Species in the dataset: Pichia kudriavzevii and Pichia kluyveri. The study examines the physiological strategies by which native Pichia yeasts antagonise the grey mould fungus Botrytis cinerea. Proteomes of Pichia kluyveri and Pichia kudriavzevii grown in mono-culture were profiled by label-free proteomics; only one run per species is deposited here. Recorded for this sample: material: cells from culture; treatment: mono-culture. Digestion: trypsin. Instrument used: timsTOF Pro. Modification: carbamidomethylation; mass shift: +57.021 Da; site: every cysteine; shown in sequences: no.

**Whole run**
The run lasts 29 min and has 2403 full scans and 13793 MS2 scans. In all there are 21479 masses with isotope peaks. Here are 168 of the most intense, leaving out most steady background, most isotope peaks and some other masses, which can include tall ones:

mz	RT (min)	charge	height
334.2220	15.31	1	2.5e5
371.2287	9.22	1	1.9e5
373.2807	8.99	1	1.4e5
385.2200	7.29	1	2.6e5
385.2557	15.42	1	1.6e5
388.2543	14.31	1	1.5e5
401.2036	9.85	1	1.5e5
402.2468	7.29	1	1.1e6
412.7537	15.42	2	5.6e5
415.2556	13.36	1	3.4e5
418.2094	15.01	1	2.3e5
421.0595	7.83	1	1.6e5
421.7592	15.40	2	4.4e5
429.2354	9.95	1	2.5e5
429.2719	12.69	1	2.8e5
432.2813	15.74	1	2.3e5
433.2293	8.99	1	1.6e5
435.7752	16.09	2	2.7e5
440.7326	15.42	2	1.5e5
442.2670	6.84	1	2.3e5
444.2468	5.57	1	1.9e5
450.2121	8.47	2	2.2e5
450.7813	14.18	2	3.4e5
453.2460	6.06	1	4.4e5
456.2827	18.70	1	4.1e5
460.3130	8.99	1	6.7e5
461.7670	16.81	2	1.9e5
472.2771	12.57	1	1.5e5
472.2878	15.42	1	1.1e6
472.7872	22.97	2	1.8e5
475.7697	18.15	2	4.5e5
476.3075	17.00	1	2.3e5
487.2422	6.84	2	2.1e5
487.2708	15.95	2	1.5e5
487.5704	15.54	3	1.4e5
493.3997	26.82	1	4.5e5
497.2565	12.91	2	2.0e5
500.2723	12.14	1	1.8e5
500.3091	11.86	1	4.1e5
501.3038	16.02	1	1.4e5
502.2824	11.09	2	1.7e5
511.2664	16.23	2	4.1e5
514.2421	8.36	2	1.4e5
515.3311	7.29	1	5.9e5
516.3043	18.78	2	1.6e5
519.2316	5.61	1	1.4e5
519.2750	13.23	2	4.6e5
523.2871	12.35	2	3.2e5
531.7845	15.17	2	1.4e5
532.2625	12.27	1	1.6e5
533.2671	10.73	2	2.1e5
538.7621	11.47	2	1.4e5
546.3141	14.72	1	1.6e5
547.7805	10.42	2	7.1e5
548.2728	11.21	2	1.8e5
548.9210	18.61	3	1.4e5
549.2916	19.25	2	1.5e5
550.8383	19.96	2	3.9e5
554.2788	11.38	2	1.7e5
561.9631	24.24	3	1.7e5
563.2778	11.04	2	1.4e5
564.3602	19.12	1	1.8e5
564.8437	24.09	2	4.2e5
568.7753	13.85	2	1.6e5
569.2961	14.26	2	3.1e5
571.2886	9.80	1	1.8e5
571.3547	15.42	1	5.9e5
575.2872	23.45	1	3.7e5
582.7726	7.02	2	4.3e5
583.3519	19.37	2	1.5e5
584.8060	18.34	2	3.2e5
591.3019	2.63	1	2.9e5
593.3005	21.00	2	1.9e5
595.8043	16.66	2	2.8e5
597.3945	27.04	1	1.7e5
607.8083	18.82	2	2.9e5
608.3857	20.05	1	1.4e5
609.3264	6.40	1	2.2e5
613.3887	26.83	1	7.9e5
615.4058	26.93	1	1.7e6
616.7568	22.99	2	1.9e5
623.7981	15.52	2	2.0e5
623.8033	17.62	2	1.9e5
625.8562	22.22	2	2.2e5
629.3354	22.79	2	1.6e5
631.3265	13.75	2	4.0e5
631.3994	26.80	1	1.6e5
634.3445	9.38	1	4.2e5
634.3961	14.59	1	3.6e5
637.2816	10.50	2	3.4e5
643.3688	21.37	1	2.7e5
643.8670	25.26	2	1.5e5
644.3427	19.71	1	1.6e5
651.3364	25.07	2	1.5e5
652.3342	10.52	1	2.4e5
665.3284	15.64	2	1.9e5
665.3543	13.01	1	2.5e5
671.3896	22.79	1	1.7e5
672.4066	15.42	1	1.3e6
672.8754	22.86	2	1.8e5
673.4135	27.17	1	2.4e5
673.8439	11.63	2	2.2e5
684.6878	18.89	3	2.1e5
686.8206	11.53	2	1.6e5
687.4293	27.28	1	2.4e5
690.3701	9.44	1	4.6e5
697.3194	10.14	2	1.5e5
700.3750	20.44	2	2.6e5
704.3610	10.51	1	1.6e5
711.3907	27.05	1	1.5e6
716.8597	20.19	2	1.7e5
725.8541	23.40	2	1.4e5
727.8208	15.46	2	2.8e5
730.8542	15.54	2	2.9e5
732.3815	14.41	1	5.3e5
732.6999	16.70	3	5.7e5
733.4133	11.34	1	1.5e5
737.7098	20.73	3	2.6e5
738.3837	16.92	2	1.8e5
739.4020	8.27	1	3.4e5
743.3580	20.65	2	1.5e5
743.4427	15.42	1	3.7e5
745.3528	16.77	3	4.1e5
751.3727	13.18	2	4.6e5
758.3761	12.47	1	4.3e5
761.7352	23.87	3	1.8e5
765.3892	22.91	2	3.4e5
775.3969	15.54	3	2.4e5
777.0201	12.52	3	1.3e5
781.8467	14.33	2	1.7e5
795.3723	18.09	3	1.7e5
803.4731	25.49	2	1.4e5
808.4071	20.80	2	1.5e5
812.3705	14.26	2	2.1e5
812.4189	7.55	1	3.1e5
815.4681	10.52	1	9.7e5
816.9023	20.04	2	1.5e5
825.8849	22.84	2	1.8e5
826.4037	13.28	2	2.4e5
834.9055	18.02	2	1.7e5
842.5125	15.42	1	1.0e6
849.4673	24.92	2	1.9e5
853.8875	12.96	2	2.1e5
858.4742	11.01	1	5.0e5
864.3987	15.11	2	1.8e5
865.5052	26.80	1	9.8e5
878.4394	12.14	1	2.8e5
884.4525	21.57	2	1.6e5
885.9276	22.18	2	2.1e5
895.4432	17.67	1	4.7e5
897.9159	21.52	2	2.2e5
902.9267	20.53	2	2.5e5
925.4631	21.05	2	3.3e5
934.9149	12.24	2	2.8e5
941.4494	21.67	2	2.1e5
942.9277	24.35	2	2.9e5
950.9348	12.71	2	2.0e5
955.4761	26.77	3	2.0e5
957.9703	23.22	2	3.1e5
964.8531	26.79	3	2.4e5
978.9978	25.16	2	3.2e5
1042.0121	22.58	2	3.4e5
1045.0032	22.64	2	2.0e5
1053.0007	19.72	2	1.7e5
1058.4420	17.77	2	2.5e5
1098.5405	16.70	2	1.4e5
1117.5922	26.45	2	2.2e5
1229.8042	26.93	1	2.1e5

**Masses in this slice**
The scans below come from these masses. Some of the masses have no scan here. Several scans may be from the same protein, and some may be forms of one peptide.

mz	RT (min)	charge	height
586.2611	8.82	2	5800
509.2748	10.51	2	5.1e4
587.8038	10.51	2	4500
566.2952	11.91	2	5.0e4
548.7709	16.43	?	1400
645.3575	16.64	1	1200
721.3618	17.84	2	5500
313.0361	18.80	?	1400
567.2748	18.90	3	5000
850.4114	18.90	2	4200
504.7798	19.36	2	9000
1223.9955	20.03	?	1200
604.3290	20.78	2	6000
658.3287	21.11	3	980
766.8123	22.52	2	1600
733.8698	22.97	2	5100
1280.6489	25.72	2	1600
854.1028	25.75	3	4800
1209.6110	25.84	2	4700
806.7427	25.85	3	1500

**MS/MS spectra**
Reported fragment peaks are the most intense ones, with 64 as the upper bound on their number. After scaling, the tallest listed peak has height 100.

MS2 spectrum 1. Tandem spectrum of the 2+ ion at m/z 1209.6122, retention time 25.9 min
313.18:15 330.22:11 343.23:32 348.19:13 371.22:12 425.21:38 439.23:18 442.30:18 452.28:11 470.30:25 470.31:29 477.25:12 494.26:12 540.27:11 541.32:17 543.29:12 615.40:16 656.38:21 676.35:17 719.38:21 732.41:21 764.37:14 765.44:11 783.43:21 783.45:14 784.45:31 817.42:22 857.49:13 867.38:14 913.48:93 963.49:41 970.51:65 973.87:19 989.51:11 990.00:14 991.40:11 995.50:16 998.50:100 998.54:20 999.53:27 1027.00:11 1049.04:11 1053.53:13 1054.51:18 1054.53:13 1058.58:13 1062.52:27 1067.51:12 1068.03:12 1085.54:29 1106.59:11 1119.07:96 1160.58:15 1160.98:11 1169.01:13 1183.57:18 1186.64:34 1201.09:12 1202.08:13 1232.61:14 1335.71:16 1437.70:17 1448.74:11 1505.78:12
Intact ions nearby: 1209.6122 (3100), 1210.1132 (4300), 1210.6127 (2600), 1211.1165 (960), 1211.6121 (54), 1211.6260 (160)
Possible peptides:
1. IGSIVANQQFQFDGPPPQAGAIY | almost certain, 99%
What each peak is: {"494.26": "y5", "719.38": "y7 +PQ", "913.48": "y9 +PP", "970.51": "y10 +G", "1085.54": "y11 +D", "1232.61": "y12 +F", "371.22": "b4", "470.30": "b5 +V", "541.32": "b6 +A", "783.43": "b8 +NQ", "1058.58": "b10 +QF", "1186.64": "b11 +Q", "1448.74": "b13 +FD", "1067.51": "y11-18", "452.28": "b5-18", "765.44": "b8-18", "1201.09": "precursor-17^2", "425.21": "internal PQAGA"}

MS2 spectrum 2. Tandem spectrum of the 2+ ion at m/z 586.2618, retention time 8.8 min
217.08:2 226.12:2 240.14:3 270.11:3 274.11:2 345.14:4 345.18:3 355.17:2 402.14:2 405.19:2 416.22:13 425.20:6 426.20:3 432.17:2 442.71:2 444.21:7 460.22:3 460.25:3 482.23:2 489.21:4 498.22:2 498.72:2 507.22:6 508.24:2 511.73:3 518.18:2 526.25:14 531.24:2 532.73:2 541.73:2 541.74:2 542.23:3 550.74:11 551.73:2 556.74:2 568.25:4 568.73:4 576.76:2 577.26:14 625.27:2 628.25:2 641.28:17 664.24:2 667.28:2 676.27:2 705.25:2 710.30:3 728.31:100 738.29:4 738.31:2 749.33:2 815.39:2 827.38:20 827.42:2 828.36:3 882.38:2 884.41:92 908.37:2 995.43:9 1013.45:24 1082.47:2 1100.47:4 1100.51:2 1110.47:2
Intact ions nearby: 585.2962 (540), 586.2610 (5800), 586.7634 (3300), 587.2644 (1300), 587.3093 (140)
Possible peptides:
1. ASEGVSDTYDK | almost certain, 99%
What each peak is: {"425.20": "y3 +YDK", "526.25": "y4 +T", "641.28": "y5 +D", "728.31": "y6 +S", "827.38": "y7 +V", "884.41": "y8 +G", "442.71": "y8^2", "1013.45": "y9 +E", "507.22": "y9^2", "1100.47": "y10 +S", "550.74": "y10^2", "345.14": "b4", "444.21": "b5 +V", "531.24": "b6 +S", "508.24": "y4-18", "710.30": "y6-18", "405.19": "y7-18^2", "995.43": "y9-18", "498.22": "y9-18^2", "498.72": "y9-17^2", "1082.47": "y10-18", "541.74": "y10-18^2", "542.23": "y10-17^2", "270.11": "b3-18", "426.20": "b5-18", "628.25": "b7-18", "416.22": "a5", "577.26": "precursor-18^2", "217.08": "internal SE", "274.11": "internal SEG"}

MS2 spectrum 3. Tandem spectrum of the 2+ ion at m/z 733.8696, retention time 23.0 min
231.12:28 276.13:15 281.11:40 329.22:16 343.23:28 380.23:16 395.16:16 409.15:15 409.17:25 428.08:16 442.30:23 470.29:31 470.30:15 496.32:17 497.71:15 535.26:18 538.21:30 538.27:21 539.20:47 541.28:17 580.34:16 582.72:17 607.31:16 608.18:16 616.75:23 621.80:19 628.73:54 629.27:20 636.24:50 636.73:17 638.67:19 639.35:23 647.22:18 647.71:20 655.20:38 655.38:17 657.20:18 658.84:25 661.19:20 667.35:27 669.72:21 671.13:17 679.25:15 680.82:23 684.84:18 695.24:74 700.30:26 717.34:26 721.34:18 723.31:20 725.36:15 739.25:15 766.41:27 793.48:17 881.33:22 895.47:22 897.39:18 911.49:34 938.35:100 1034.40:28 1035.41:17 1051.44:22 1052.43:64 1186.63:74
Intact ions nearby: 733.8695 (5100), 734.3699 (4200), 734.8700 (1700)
Possible peptides:
1. IGSIVANQQFQFD | more likely than not, 65%
What each peak is: {"281.11": "y2 +FD", "409.17": "y3 +Q", "470.29": "b5", "655.38": "b7 +AN", "911.49": "b9 +QQ", "1186.63": "b11 +FQ", "539.20": "y4-17", "766.41": "b8-17", "442.30": "a5", "725.36": "precursor-17^2"}

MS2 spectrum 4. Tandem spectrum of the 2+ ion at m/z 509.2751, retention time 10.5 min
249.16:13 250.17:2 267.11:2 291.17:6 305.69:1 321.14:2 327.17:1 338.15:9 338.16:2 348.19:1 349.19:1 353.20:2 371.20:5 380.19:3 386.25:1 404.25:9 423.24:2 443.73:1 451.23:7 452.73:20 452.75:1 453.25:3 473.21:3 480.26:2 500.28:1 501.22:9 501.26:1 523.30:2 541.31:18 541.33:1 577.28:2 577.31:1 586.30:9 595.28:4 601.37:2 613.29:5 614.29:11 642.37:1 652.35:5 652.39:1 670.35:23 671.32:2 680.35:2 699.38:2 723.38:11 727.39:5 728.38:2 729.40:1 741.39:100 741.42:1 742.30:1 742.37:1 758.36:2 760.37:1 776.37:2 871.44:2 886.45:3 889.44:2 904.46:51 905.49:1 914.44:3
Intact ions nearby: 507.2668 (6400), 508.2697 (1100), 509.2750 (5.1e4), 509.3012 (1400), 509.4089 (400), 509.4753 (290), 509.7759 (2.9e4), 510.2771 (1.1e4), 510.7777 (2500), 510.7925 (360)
Possible peptides:
1. LYAEHIGSK | almost certain, 99%
What each peak is: {"291.17": "y3 +GSK", "404.25": "y4 +I", "541.31": "y5 +H", "670.35": "y6 +E", "741.39": "y7 +A", "371.20": "y7^2", "904.46": "y8 +Y", "452.73": "y8^2", "348.19": "b3 +LYA", "614.29": "b5 +EH", "727.39": "b6 +I", "871.44": "b8 +GS", "523.30": "y5-18", "652.35": "y6-18", "327.17": "y6-17^2", "723.38": "y7-18", "886.45": "y8-18", "443.73": "y8-18^2", "249.16": "a2", "586.30": "a5", "699.38": "a6", "267.11": "internal EH", "338.15": "internal AEH", "380.19": "internal EHI", "451.23": "internal AEHI"}

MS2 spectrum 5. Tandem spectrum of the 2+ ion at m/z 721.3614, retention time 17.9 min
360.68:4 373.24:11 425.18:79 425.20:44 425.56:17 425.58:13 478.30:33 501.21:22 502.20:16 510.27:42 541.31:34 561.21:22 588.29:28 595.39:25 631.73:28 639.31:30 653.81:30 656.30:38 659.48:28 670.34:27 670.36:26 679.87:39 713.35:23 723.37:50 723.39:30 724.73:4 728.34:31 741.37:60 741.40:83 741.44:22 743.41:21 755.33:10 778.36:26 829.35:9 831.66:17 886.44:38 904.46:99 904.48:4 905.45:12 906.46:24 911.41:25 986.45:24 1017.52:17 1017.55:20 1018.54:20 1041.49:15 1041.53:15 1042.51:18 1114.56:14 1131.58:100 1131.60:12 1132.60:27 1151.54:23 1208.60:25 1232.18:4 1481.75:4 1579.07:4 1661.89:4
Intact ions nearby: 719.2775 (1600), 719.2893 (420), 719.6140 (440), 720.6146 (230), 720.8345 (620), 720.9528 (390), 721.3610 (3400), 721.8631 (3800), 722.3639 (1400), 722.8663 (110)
Against scan 4, this peptide measures about 424.17 Da heavier. Shared peaks include that scan's y5, y6, y7 and y8. Moved by the same mass: that scan's b6 to 1151.54 (b9 here).
Possible peptides:
1. FYNLYAEHIGSK | almost certain, 99%
What each peak is: {"541.31": "y5", "670.36": "y6 +E", "741.40": "y7 +A", "904.46": "y8 +Y", "1017.52": "y9 +L", "1131.58": "y10 +N", "425.18": "b3 +FYN", "1151.54": "b9", "723.37": "y7-18", "886.44": "y8-18", "1114.56": "y10-17", "755.33": "b6-17", "639.31": "b11-18^2", "501.21": "internal YAEH"}

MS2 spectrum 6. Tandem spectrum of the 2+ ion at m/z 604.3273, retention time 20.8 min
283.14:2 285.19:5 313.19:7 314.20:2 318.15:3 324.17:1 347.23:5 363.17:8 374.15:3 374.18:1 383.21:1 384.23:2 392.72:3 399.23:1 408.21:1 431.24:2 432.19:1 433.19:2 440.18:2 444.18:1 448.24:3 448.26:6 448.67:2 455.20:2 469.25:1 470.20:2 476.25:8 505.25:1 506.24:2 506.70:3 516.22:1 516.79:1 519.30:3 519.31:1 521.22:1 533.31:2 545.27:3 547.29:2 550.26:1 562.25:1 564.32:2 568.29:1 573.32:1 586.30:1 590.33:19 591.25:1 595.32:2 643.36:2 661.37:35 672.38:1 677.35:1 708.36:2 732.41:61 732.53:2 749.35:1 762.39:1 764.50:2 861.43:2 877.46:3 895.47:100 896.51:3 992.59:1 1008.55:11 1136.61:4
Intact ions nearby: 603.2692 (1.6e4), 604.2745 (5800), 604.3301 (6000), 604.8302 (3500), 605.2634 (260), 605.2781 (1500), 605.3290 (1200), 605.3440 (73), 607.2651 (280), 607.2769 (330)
Possible peptides:
1. AGAIYAAGWSIK | almost certain, 99%
What each peak is: {"347.23": "y3 +SIK", "533.31": "y4 +W", "590.33": "y5 +G", "661.37": "y6 +A", "732.41": "y7 +A", "895.47": "y8 +Y", "448.24": "y8^2", "1008.55": "y9 +I", "1136.61": "y11 +GA", "313.19": "b4", "476.25": "b5 +Y", "547.29": "b6 +A", "861.43": "b9 +AGW", "643.36": "y6-18", "877.46": "y8-18", "285.19": "a4", "448.26": "a5", "519.30": "a6", "595.32": "precursor-18^2", "363.17": "internal YAAG"}

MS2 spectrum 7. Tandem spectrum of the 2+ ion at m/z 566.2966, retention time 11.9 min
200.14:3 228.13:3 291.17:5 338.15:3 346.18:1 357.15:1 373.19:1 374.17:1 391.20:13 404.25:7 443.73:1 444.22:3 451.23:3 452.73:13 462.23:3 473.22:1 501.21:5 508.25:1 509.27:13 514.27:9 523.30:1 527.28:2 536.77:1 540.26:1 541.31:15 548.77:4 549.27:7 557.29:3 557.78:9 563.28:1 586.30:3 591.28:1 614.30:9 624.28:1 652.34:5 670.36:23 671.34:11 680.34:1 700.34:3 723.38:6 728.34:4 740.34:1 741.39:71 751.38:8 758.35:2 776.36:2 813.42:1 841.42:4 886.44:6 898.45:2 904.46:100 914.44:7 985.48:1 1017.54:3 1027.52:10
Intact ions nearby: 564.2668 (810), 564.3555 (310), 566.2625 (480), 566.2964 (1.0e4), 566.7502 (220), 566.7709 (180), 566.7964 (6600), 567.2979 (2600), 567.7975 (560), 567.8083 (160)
Compared with scan 4, the neutral mass is about 114.04 Da heavier. Shared peaks include scan 4's y3, y4, y5, y6, y7, y8 and y8^2. Moved by the same mass: scan 4's b3 to 462.23 (b4 here), b5 to 728.34 (b6 here), b6 to 841.42 (b7 here), b8 to 985.48 (b9 here).
Possible peptides:
1. NLYAEHIGSK | almost certain, 99%
What each peak is: {"291.17": "y3 +GSK", "404.25": "y4 +I", "541.31": "y5 +H", "670.36": "y6 +E", "741.39": "y7 +A", "904.46": "y8 +Y", "452.73": "y8^2", "1017.54": "y9 +L", "509.27": "y9^2", "228.13": "b2 +NL", "391.20": "b3 +Y", "462.23": "b4 +A", "591.28": "b5 +E", "728.34": "b6 +H", "841.42": "b7 +I", "898.45": "b8 +G", "985.48": "b9 +S", "523.30": "y5-18", "652.34": "y6-18", "723.38": "y7-18", "886.44": "y8-18", "443.73": "y8-18^2", "373.19": "b3-18", "374.17": "b3-17", "444.22": "b4-18", "200.14": "a2", "563.28": "a5", "700.34": "a6", "813.42": "a7", "557.29": "precursor-18^2", "557.78": "precursor-17^2", "338.15": "internal AEH", "451.23": "internal AEHI", "501.21": "internal YAEH"}

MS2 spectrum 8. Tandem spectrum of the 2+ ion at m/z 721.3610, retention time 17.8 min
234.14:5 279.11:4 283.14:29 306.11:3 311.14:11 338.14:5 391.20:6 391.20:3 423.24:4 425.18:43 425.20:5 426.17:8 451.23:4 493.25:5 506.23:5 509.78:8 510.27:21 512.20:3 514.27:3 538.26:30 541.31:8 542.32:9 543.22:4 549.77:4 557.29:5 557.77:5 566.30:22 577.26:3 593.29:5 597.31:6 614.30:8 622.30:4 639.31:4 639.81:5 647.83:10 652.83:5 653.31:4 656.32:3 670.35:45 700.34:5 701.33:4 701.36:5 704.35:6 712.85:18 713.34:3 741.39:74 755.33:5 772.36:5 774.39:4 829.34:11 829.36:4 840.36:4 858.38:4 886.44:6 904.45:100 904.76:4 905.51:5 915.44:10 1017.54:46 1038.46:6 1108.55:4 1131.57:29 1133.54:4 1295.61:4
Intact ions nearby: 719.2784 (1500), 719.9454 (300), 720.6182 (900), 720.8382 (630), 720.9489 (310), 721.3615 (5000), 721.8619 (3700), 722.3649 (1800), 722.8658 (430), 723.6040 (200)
Same precursor as scan 5 and at about the same time. The peaks in common include that scan's b3, y5, y6, y7, y8, y9 and y10.
Possible peptides:
1. FYNLYAEHIGSK | almost certain, 99%
What each peak is: {"234.14": "y2 +SK", "541.31": "y5 +HIG", "670.35": "y6 +E", "741.39": "y7 +A", "904.45": "y8 +Y", "1017.54": "y9 +L", "1131.57": "y10 +N", "566.30": "y10^2", "647.83": "y11^2 +Y", "311.14": "b2 +FY", "425.18": "b3 +N", "538.26": "b4 +L", "701.33": "b5 +Y", "772.36": "b6 +A", "1038.46": "b8 +EH", "1295.61": "b11 +IGS", "886.44": "y8-18", "557.29": "y10-18^2", "557.77": "y10-17^2", "755.33": "b6-17", "1133.54": "b9-18", "639.31": "b11-18^2", "283.14": "a2", "510.27": "a4", "712.85": "precursor-17^2", "391.20": "internal YNL", "451.23": "internal AEHI", "639.81": "b11-18^2 iso1"}

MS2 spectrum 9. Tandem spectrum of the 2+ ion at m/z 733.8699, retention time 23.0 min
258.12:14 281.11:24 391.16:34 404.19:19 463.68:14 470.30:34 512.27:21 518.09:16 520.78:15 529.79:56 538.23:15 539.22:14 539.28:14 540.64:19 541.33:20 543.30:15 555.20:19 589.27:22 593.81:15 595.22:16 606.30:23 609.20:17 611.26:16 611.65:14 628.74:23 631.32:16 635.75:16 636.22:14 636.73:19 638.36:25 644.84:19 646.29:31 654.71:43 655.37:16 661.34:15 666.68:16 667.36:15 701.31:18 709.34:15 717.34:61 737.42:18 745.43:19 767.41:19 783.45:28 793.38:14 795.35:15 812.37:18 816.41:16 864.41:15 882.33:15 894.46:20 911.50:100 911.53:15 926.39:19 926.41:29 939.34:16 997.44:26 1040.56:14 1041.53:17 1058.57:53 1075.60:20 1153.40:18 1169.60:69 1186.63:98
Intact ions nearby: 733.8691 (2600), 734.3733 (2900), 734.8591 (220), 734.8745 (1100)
Relative to scan 1, this peptide measures about 951.48 Da lighter. Recurring here: that scan's b5, b6, b10 and b11.
Possible peptides:
1. IGSIVANQQFQFD | almost certain, 99%
What each peak is: {"281.11": "y2 +FD", "812.37": "y6", "926.41": "y7 +N", "997.44": "y8 +A", "470.30": "b5", "541.33": "b6 +A", "655.37": "b7 +N", "911.50": "b9 +QQ", "1058.57": "b10 +F", "1186.63": "b11 +Q", "391.16": "y3-18", "538.23": "y4-18", "539.22": "y4-17", "638.36": "b7-17", "894.46": "b9-17", "1040.56": "b10-18", "1041.53": "b10-17", "1169.60": "b11-17"}

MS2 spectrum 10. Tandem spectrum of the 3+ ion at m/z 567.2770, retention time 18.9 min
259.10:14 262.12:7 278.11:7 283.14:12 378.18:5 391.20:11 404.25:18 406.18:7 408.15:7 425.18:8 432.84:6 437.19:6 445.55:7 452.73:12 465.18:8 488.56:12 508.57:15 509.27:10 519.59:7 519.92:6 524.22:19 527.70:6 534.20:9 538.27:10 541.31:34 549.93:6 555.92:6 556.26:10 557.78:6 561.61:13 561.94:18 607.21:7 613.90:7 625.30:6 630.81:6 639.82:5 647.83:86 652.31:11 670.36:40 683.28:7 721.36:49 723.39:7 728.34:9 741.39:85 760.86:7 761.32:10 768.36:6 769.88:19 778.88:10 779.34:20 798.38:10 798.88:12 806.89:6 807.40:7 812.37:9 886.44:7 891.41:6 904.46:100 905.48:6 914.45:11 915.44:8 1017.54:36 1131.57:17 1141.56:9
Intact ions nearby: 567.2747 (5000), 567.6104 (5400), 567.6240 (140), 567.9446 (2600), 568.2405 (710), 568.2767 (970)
Relative to scan 5, the neutral mass is about 258.10 Da heavier. Recurring here: scan 5's y5, y6, y7, y8, y9 and y10. Shifted by that mass: that scan's b3 to 683.28 (b6 here).
Possible peptides:
1. SGNFYNLYAEHIGSK | almost certain, 99%
What each peak is: {"404.25": "y4", "541.31": "y5 +H", "670.36": "y6 +E", "741.39": "y7 +A", "904.46": "y8 +Y", "452.73": "y8^2", "1017.54": "y9 +L", "509.27": "y9^2", "1131.57": "y10 +N", "647.83": "y11^2 +Y", "721.36": "y12^2 +F", "806.89": "y14^2 +GN", "538.27": "y14^3", "259.10": "b3 +SGN", "406.18": "b4 +F", "683.28": "b6 +YN", "723.39": "y7-18", "886.44": "y8-18", "557.78": "y10-17^2", "798.38": "y14-17^2", "779.34": "b7-17", "262.12": "internal NF", "278.11": "internal YN", "391.20": "internal YNL", "807.40": "y14^2 iso1"}

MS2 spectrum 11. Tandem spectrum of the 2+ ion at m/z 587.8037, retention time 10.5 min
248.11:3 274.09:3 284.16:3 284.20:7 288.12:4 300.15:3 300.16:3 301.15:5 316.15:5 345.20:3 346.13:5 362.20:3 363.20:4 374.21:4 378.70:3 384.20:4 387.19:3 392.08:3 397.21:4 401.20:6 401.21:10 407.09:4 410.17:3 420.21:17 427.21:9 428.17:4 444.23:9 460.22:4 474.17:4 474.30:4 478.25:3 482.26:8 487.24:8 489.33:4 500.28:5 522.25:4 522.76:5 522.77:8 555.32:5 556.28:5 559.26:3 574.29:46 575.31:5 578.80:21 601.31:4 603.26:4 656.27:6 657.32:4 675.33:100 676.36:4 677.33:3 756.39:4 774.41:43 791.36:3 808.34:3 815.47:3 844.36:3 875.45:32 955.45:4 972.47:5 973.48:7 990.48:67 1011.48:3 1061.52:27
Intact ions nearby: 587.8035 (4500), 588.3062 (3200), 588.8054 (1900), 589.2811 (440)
Possible peptides:
1. LADTVTPDSQK | almost certain, 99%
What each peak is: {"362.20": "y3 +SQK", "574.29": "y5 +PD", "675.33": "y6 +T", "774.41": "y7 +V", "875.45": "y8 +T", "990.48": "y9 +D", "1061.52": "y10 +A", "300.16": "b3 +LAD", "401.20": "b4 +T", "601.31": "b6 +VT", "556.28": "y5-18", "657.32": "y6-18", "756.39": "y7-18", "378.70": "y7-18^2", "972.47": "y9-18", "522.25": "y10-18^2", "482.26": "b5-18", "1011.48": "b10-17", "578.80": "precursor-18^2", "316.15": "internal DTV", "522.76": "y10-18^2 iso1"}

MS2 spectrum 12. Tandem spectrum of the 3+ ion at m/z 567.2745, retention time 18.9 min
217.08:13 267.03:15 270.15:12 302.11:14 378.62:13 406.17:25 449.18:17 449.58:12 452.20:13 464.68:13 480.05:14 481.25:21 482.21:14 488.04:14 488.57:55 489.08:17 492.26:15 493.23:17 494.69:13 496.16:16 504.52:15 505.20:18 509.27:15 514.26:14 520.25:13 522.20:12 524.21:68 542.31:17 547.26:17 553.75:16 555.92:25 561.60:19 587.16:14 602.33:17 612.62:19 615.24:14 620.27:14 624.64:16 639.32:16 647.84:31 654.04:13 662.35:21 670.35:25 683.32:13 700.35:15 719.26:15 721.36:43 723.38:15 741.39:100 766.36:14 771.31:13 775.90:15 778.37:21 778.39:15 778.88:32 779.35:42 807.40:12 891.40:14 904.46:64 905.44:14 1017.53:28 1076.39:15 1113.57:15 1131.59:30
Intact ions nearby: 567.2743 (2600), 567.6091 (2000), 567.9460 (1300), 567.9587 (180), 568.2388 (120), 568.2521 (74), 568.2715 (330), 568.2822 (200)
The same precursor as scan 10 and at about the same time. The peaks in common include scan 10's y6, y7, y8, y9, y9^2, y10, y11^2 and y12^2.
Possible peptides:
1. SGNFYNLYAEHIGSK | almost certain, 99%
What each peak is: {"670.35": "y6", "741.39": "y7 +A", "904.46": "y8 +Y", "1017.53": "y9 +L", "509.27": "y9^2", "1131.59": "y10 +N", "647.84": "y11^2 +Y", "721.36": "y12^2 +F", "778.37": "y13^2 +N", "406.17": "b4", "723.38": "y7-18", "1113.57": "y10-18", "639.32": "y11-17^2", "779.35": "b7-17", "561.60": "precursor-17^3", "778.88": "y13^2 iso1"}

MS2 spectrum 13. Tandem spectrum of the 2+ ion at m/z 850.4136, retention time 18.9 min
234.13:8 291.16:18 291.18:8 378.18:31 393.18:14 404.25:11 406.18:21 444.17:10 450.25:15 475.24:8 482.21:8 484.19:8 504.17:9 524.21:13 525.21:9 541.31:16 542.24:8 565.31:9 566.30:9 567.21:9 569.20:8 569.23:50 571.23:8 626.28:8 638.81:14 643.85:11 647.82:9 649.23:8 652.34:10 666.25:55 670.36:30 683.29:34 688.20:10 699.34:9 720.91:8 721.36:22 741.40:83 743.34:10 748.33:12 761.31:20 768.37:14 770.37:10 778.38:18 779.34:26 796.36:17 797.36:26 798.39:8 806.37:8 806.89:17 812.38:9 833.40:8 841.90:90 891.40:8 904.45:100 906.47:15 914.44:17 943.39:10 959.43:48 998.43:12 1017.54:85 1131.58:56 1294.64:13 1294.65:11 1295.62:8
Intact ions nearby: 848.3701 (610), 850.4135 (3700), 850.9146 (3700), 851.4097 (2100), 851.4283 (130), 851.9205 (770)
Same neutral mass as scan 10, at another charge and at about the same time. Recurring here: scan 10's y6, y7, y8, y9, y10, y11^2, y12^2 and y14^2.
Possible peptides:
1. SGNFYNLYAEHIGSK | almost certain, 99%
What each peak is: {"291.16": "y3 +GSK", "404.25": "y4 +I", "541.31": "y5 +H", "670.36": "y6 +E", "741.40": "y7 +A", "904.45": "y8 +Y", "1017.54": "y9 +L", "1131.58": "y10 +N", "566.30": "y10^2", "1294.64": "y11 +Y", "647.82": "y11^2", "721.36": "y12^2 +F", "778.38": "y13^2 +N", "806.89": "y14^2 +G", "406.18": "b4", "569.23": "b5 +Y", "683.29": "b6 +N", "796.36": "b7 +L", "959.43": "b8 +Y", "652.34": "y6-18", "638.81": "y11-18^2", "798.39": "y14-17^2", "666.25": "b6-17", "779.34": "b7-17", "378.18": "a4", "768.37": "a7", "841.90": "precursor-17^2", "482.21": "internal GNFY"}

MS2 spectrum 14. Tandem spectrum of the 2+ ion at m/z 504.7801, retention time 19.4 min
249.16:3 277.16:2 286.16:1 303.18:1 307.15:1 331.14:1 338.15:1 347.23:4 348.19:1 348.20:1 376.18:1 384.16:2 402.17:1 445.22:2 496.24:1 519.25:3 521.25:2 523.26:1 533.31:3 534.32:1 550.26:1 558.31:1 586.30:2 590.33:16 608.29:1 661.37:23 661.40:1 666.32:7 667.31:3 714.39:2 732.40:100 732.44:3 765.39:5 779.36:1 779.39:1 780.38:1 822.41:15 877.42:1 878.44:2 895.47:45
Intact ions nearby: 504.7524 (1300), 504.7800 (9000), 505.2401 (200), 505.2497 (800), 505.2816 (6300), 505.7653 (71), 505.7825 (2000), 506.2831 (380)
Against scan 6, the neutral mass is about 199.09 Da lighter. The peaks in common include that scan's y3, y4, y5, y6, y7 and y8. Moved by the same mass: scan 6's b5 to 277.16 (b2 here), b6 to 348.19 (b3 here).
Possible peptides:
1. IYAAGWSIK | almost certain, 99%
What each peak is: {"347.23": "y3 +SIK", "533.31": "y4 +W", "590.33": "y5 +G", "661.37": "y6 +A", "732.40": "y7 +A", "895.47": "y8 +Y", "277.16": "b2 +IY", "348.19": "b3 +A", "714.39": "y7-18", "878.44": "y8-17", "249.16": "a2", "331.14": "internal GWS"}

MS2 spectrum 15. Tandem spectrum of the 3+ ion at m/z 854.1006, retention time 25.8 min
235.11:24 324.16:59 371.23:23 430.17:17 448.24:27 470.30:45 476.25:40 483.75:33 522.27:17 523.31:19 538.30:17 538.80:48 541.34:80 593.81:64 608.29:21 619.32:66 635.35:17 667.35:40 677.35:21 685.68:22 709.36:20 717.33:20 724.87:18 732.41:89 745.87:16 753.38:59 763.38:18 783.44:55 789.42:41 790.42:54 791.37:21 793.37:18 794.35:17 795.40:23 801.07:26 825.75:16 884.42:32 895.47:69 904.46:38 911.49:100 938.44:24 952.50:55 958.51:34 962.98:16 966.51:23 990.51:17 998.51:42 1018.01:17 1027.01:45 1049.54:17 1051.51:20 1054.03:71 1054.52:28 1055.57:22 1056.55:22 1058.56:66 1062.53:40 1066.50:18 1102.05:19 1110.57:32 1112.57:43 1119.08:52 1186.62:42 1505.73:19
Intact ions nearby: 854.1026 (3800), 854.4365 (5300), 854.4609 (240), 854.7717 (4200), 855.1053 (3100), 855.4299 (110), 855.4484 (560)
Against scan 1, this peptide measures about 142.07 Da heavier. Recurring here: scan 1's b4, b5, b6, b8, b10 and b11. Shifted by that mass: that scan's y9 to 1055.57 (y11 here), y10 to 1112.57 (y12 here).
Possible peptides:
1. IGSIVANQQFQFDGPPPQAGAIYAA | highly likely, 90%
What each peak is: {"324.16": "y3 +YAA", "958.51": "y10", "1055.57": "y11 +P", "1112.57": "y12 +G", "371.23": "b4", "470.30": "b5 +V", "541.34": "b6 +A", "783.44": "b8 +NQ", "911.49": "b9 +Q", "1058.56": "b10 +F", "1186.62": "b11 +Q", "1505.73": "b14 +FDG", "522.27": "internal PPQAGA", "538.30": "internal PQAGAI"}

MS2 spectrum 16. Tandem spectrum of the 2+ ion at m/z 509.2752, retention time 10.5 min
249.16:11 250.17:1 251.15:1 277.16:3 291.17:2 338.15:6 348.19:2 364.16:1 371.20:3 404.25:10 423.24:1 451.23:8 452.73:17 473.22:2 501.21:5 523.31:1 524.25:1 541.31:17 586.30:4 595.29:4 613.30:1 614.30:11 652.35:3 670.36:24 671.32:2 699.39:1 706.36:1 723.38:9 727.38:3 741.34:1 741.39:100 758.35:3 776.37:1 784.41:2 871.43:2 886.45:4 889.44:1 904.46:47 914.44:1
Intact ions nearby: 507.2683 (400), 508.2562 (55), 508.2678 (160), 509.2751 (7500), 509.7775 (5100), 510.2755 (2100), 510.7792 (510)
Same precursor as scan 4 and at about the same time. The peaks in common include scan 4's y3, y4, y5, y6, y7, y7^2, y8 and y8^2.
Possible peptides:
1. LYAEHIGSK | almost certain, 99%
What each peak is: {"291.17": "y3 +GSK", "404.25": "y4 +I", "541.31": "y5 +H", "670.36": "y6 +E", "741.39": "y7 +A", "371.20": "y7^2", "904.46": "y8 +Y", "452.73": "y8^2", "277.16": "b2 +LY", "348.19": "b3 +A", "614.30": "b5 +EH", "727.38": "b6 +I", "784.41": "b7 +G", "871.43": "b8 +S", "523.31": "y5-18", "652.35": "y6-18", "723.38": "y7-18", "886.45": "y8-18", "249.16": "a2", "586.30": "a5", "699.39": "a6", "251.15": "internal HI", "338.15": "internal AEH", "364.16": "internal YAE", "451.23": "internal AEHI", "501.21": "internal YAEH"}

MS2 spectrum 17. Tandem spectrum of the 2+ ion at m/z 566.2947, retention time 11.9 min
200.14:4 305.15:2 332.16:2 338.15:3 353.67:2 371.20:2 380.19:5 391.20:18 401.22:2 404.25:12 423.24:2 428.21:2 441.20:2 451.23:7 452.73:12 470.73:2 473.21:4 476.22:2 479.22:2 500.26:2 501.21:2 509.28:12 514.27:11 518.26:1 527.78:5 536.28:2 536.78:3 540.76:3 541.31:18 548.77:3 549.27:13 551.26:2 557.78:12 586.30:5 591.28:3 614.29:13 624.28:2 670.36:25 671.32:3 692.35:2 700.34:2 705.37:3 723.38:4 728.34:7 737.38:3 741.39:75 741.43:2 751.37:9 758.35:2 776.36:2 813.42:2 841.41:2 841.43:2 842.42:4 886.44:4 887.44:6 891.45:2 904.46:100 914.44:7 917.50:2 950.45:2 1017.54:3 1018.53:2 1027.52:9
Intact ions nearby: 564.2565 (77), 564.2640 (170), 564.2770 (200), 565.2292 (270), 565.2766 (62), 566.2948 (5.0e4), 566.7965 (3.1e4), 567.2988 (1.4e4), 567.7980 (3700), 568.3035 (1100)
The same precursor as scan 7 and at about the same time. Shared peaks include scan 7's y4, y5, y6, y7, y8, y8^2, y9 and y9^2.
Possible peptides:
1. NLYAEHIGSK | almost certain, 99%
What each peak is: {"404.25": "y4", "541.31": "y5 +H", "670.36": "y6 +E", "741.39": "y7 +A", "371.20": "y7^2", "904.46": "y8 +Y", "452.73": "y8^2", "1017.54": "y9 +L", "509.28": "y9^2", "391.20": "b3 +NLY", "591.28": "b5 +AE", "728.34": "b6 +H", "841.43": "b7 +I", "723.38": "y7-18", "886.44": "y8-18", "887.44": "y8-17", "500.26": "y9-18^2", "200.14": "a2", "700.34": "a6", "557.78": "precursor-17^2", "338.15": "internal AEH", "380.19": "internal EHI", "451.23": "internal AEHI", "501.21": "internal YAEH"}

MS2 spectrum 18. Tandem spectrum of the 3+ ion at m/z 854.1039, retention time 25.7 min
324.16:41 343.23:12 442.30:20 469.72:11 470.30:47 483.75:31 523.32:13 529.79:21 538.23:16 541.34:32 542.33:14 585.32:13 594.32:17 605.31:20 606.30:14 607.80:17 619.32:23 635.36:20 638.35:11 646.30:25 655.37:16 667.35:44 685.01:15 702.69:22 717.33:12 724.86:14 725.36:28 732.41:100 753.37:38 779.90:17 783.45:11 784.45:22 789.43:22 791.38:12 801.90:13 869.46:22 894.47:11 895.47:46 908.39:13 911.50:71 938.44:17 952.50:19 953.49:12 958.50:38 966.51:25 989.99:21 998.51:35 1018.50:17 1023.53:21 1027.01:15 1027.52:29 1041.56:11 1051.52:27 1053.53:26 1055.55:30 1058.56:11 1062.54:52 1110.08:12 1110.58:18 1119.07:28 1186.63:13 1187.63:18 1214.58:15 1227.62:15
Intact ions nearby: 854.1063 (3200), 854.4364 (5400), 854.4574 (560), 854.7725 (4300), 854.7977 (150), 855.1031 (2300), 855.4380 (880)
The same precursor as scan 15 and at about the same time. Shared peaks include that scan's b6, b8, b9, b10, b11, y3, y10 and y11.
Possible peptides:
1. IGSIVANQQFQFDGPPPQAGAIYAA | highly likely, 90%
What each peak is: {"324.16": "y3 +YAA", "958.50": "y10", "1055.55": "y11 +P", "1227.62": "y13 +DG", "470.30": "b5", "541.34": "b6 +A", "655.37": "b7 +N", "783.45": "b8 +Q", "911.50": "b9 +Q", "1058.56": "b10 +F", "1186.63": "b11 +Q", "523.32": "b6-18", "638.35": "b7-17", "894.47": "b9-17", "1041.56": "b10-17", "442.30": "a5", "538.23": "internal FQFD", "1187.63": "b11 iso1"}

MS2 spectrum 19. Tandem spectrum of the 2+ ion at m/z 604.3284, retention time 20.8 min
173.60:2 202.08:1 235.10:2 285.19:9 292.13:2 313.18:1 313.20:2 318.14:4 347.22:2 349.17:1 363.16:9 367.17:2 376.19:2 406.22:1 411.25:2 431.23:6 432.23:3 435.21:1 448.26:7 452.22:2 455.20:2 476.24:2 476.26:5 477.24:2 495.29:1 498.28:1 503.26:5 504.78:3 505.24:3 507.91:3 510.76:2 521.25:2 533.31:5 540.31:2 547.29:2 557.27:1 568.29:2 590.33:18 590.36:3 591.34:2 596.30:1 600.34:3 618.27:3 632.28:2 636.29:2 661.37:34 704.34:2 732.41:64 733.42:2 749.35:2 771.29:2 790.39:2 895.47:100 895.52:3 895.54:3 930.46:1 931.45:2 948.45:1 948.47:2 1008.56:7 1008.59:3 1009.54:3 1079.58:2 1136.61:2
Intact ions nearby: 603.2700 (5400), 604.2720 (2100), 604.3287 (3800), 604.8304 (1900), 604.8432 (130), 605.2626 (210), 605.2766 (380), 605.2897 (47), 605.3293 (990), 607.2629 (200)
The same precursor as scan 6 and at about the same time. Recurring here: that scan's y3, y4, y5, y6, y7, y8, y9 and y11.
Possible peptides:
1. AGAIYAAGWSIK | almost certain, 99%
What each peak is: {"347.22": "y3 +SIK", "533.31": "y4 +W", "590.33": "y5 +G", "661.37": "y6 +A", "732.41": "y7 +A", "895.47": "y8 +Y", "1008.56": "y9 +I", "504.78": "y9^2", "1079.58": "y10 +A", "540.31": "y10^2", "1136.61": "y11 +G", "313.18": "b4", "476.24": "b5 +Y", "547.29": "b6 +A", "948.45": "b10", "930.46": "b10-18", "448.26": "a5", "363.16": "internal YAAG"}

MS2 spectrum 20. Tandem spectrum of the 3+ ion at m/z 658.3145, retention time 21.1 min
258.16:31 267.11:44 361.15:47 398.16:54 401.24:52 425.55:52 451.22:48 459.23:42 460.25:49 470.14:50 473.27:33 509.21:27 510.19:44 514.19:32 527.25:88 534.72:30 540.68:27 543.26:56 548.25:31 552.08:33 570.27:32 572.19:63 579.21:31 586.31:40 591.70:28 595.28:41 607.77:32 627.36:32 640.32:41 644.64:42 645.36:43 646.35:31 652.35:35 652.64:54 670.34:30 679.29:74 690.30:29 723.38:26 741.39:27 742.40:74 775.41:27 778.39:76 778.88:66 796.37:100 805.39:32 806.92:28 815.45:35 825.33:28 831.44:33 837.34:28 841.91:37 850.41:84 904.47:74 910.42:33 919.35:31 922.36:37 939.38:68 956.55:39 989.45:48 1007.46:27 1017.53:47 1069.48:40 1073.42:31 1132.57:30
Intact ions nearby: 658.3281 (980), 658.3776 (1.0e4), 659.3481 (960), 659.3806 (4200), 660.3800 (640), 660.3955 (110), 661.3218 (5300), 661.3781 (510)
Against scan 13, this peptide measures about 273.11 Da heavier. Recurring here: scan 13's y6, y7, y8, y9 and y13^2. Shifted by that mass: that scan's b4 to 679.29 (b6 here), b7 to 1069.48 (b9 here).
Possible peptides:
1. CLSGNFYNLYAEHIGSK | almost certain, 99%
What each peak is: {"670.34": "y6", "741.39": "y7 +A", "904.47": "y8 +Y", "1017.53": "y9 +L", "778.39": "y13^2", "850.41": "y15^2 +SG", "361.15": "b3 +CLS", "679.29": "b6 +GNF", "1069.48": "b9 +YNL", "652.35": "y6-18", "723.38": "y7-18", "825.33": "b7-17", "939.38": "b8-17", "652.64": "precursor-17^3"}

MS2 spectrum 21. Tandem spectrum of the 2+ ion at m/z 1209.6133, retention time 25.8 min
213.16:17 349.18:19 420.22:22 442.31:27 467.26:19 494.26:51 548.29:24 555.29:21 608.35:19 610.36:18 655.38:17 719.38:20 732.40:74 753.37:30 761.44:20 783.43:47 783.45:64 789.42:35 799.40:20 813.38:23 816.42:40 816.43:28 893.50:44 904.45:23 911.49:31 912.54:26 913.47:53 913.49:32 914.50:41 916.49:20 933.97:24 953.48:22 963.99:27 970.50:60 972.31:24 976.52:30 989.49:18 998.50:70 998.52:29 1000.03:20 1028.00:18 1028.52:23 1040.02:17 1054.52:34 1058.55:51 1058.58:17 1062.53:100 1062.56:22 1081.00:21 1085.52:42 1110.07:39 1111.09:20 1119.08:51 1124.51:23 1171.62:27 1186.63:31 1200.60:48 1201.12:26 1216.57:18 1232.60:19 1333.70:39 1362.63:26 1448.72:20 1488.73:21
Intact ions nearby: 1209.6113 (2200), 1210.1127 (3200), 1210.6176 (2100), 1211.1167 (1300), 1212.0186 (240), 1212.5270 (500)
Same precursor as scan 1 and at about the same time. Recurring here: that scan's b11, b13, y5, y7, y9, y10, y11 and y12.
Possible peptides:
1. IGSIVANQQFQFDGPPPQAGAIY | almost certain, 99%
What each peak is: {"494.26": "y5", "719.38": "y7 +PQ", "816.42": "y8 +P", "913.47": "y9 +P", "970.50": "y10 +G", "1085.52": "y11 +D", "1232.60": "y12 +F", "655.38": "b7", "783.43": "b8 +Q", "911.49": "b9 +Q", "1058.55": "b10 +F", "1186.63": "b11 +Q", "1333.70": "b12 +F", "1448.72": "b13 +D", "799.40": "y8-17", "953.48": "y10-17", "893.50": "b9-18", "1488.73": "b14-17", "1200.60": "precursor-18^2", "1201.12": "precursor-17^2", "420.22": "internal PPPQ"}

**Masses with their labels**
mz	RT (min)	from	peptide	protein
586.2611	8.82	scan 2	ASEGVSDTYDK	Putative cytosine deaminase (A0A099NZN1)
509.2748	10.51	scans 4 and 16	LYAEHIGSK	Cell wall mannoprotein PIR1-like C-terminal domain-containing protein (A0A099P4D8)
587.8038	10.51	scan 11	LADTVTPDSQK	Putative cytosine deaminase (A0A099NZN1)
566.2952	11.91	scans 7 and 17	NLYAEHIGSK	Cell wall mannoprotein PIR1-like C-terminal domain-containing protein (A0A099P4D8)
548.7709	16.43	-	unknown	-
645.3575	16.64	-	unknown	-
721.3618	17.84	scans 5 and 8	FYNLYAEHIGSK	Cell wall mannoprotein PIR1-like C-terminal domain-containing protein (A0A099P4D8)
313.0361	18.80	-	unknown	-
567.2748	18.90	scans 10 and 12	SGNFYNLYAEHIGSK	Cell wall mannoprotein PIR1-like C-terminal domain-containing protein (A0A099P4D8)
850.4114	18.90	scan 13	SGNFYNLYAEHIGSK	Cell wall mannoprotein PIR1-like C-terminal domain-containing protein (A0A099P4D8)
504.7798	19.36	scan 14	IYAAGWSIK	Cell wall mannoprotein PIR1-like C-terminal domain-containing protein (A0A099P4D8)
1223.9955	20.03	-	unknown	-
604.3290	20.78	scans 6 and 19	AGAIYAAGWSIK	Cell wall mannoprotein PIR1-like C-terminal domain-containing protein (A0A099P4D8)
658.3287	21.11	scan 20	CLSGNFYNLYAEHIGSK	Cell wall mannoprotein PIR1-like C-terminal domain-containing protein (A0A099P4D8)
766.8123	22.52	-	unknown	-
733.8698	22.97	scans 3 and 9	IGSIVANQQFQFD	Cell wall mannoprotein PIR1-like C-terminal domain-containing protein (A0A099P4D8)
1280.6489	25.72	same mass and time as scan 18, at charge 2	IGSIVANQQFQFDGPPPQAGAIYAA	Cell wall mannoprotein PIR1-like C-terminal domain-containing protein (A0A099P4D8)
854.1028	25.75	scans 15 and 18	IGSIVANQQFQFDGPPPQAGAIYAA	Cell wall mannoprotein PIR1-like C-terminal domain-containing protein (A0A099P4D8)
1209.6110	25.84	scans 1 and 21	IGSIVANQQFQFDGPPPQAGAIY	Cell wall mannoprotein PIR1-like C-terminal domain-containing protein (A0A099P4D8)
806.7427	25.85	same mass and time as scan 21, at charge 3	IGSIVANQQFQFDGPPPQAGAIY	Cell wall mannoprotein PIR1-like C-terminal domain-containing protein (A0A099P4D8)

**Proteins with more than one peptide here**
- Scans 1, 4, 5, 6, 7, 8, 9, 10, 12, 13, 14, 15, 16, 17, 18, 19, 20 and 21: 10 peptides of Cell wall mannoprotein PIR1-like C-terminal domain-containing protein (JL09_g1786, A0A099P4D8). These scans cover residues 170-199 and 214-230 of its 558 residues. Scan 3 may belong here too.
- Scans 2 and 11: 2 peptides of Putative cytosine deaminase (BOH78_0533, A0A099NZN1). These scans cover residues 13-23 and 29-39 of its 223 residues.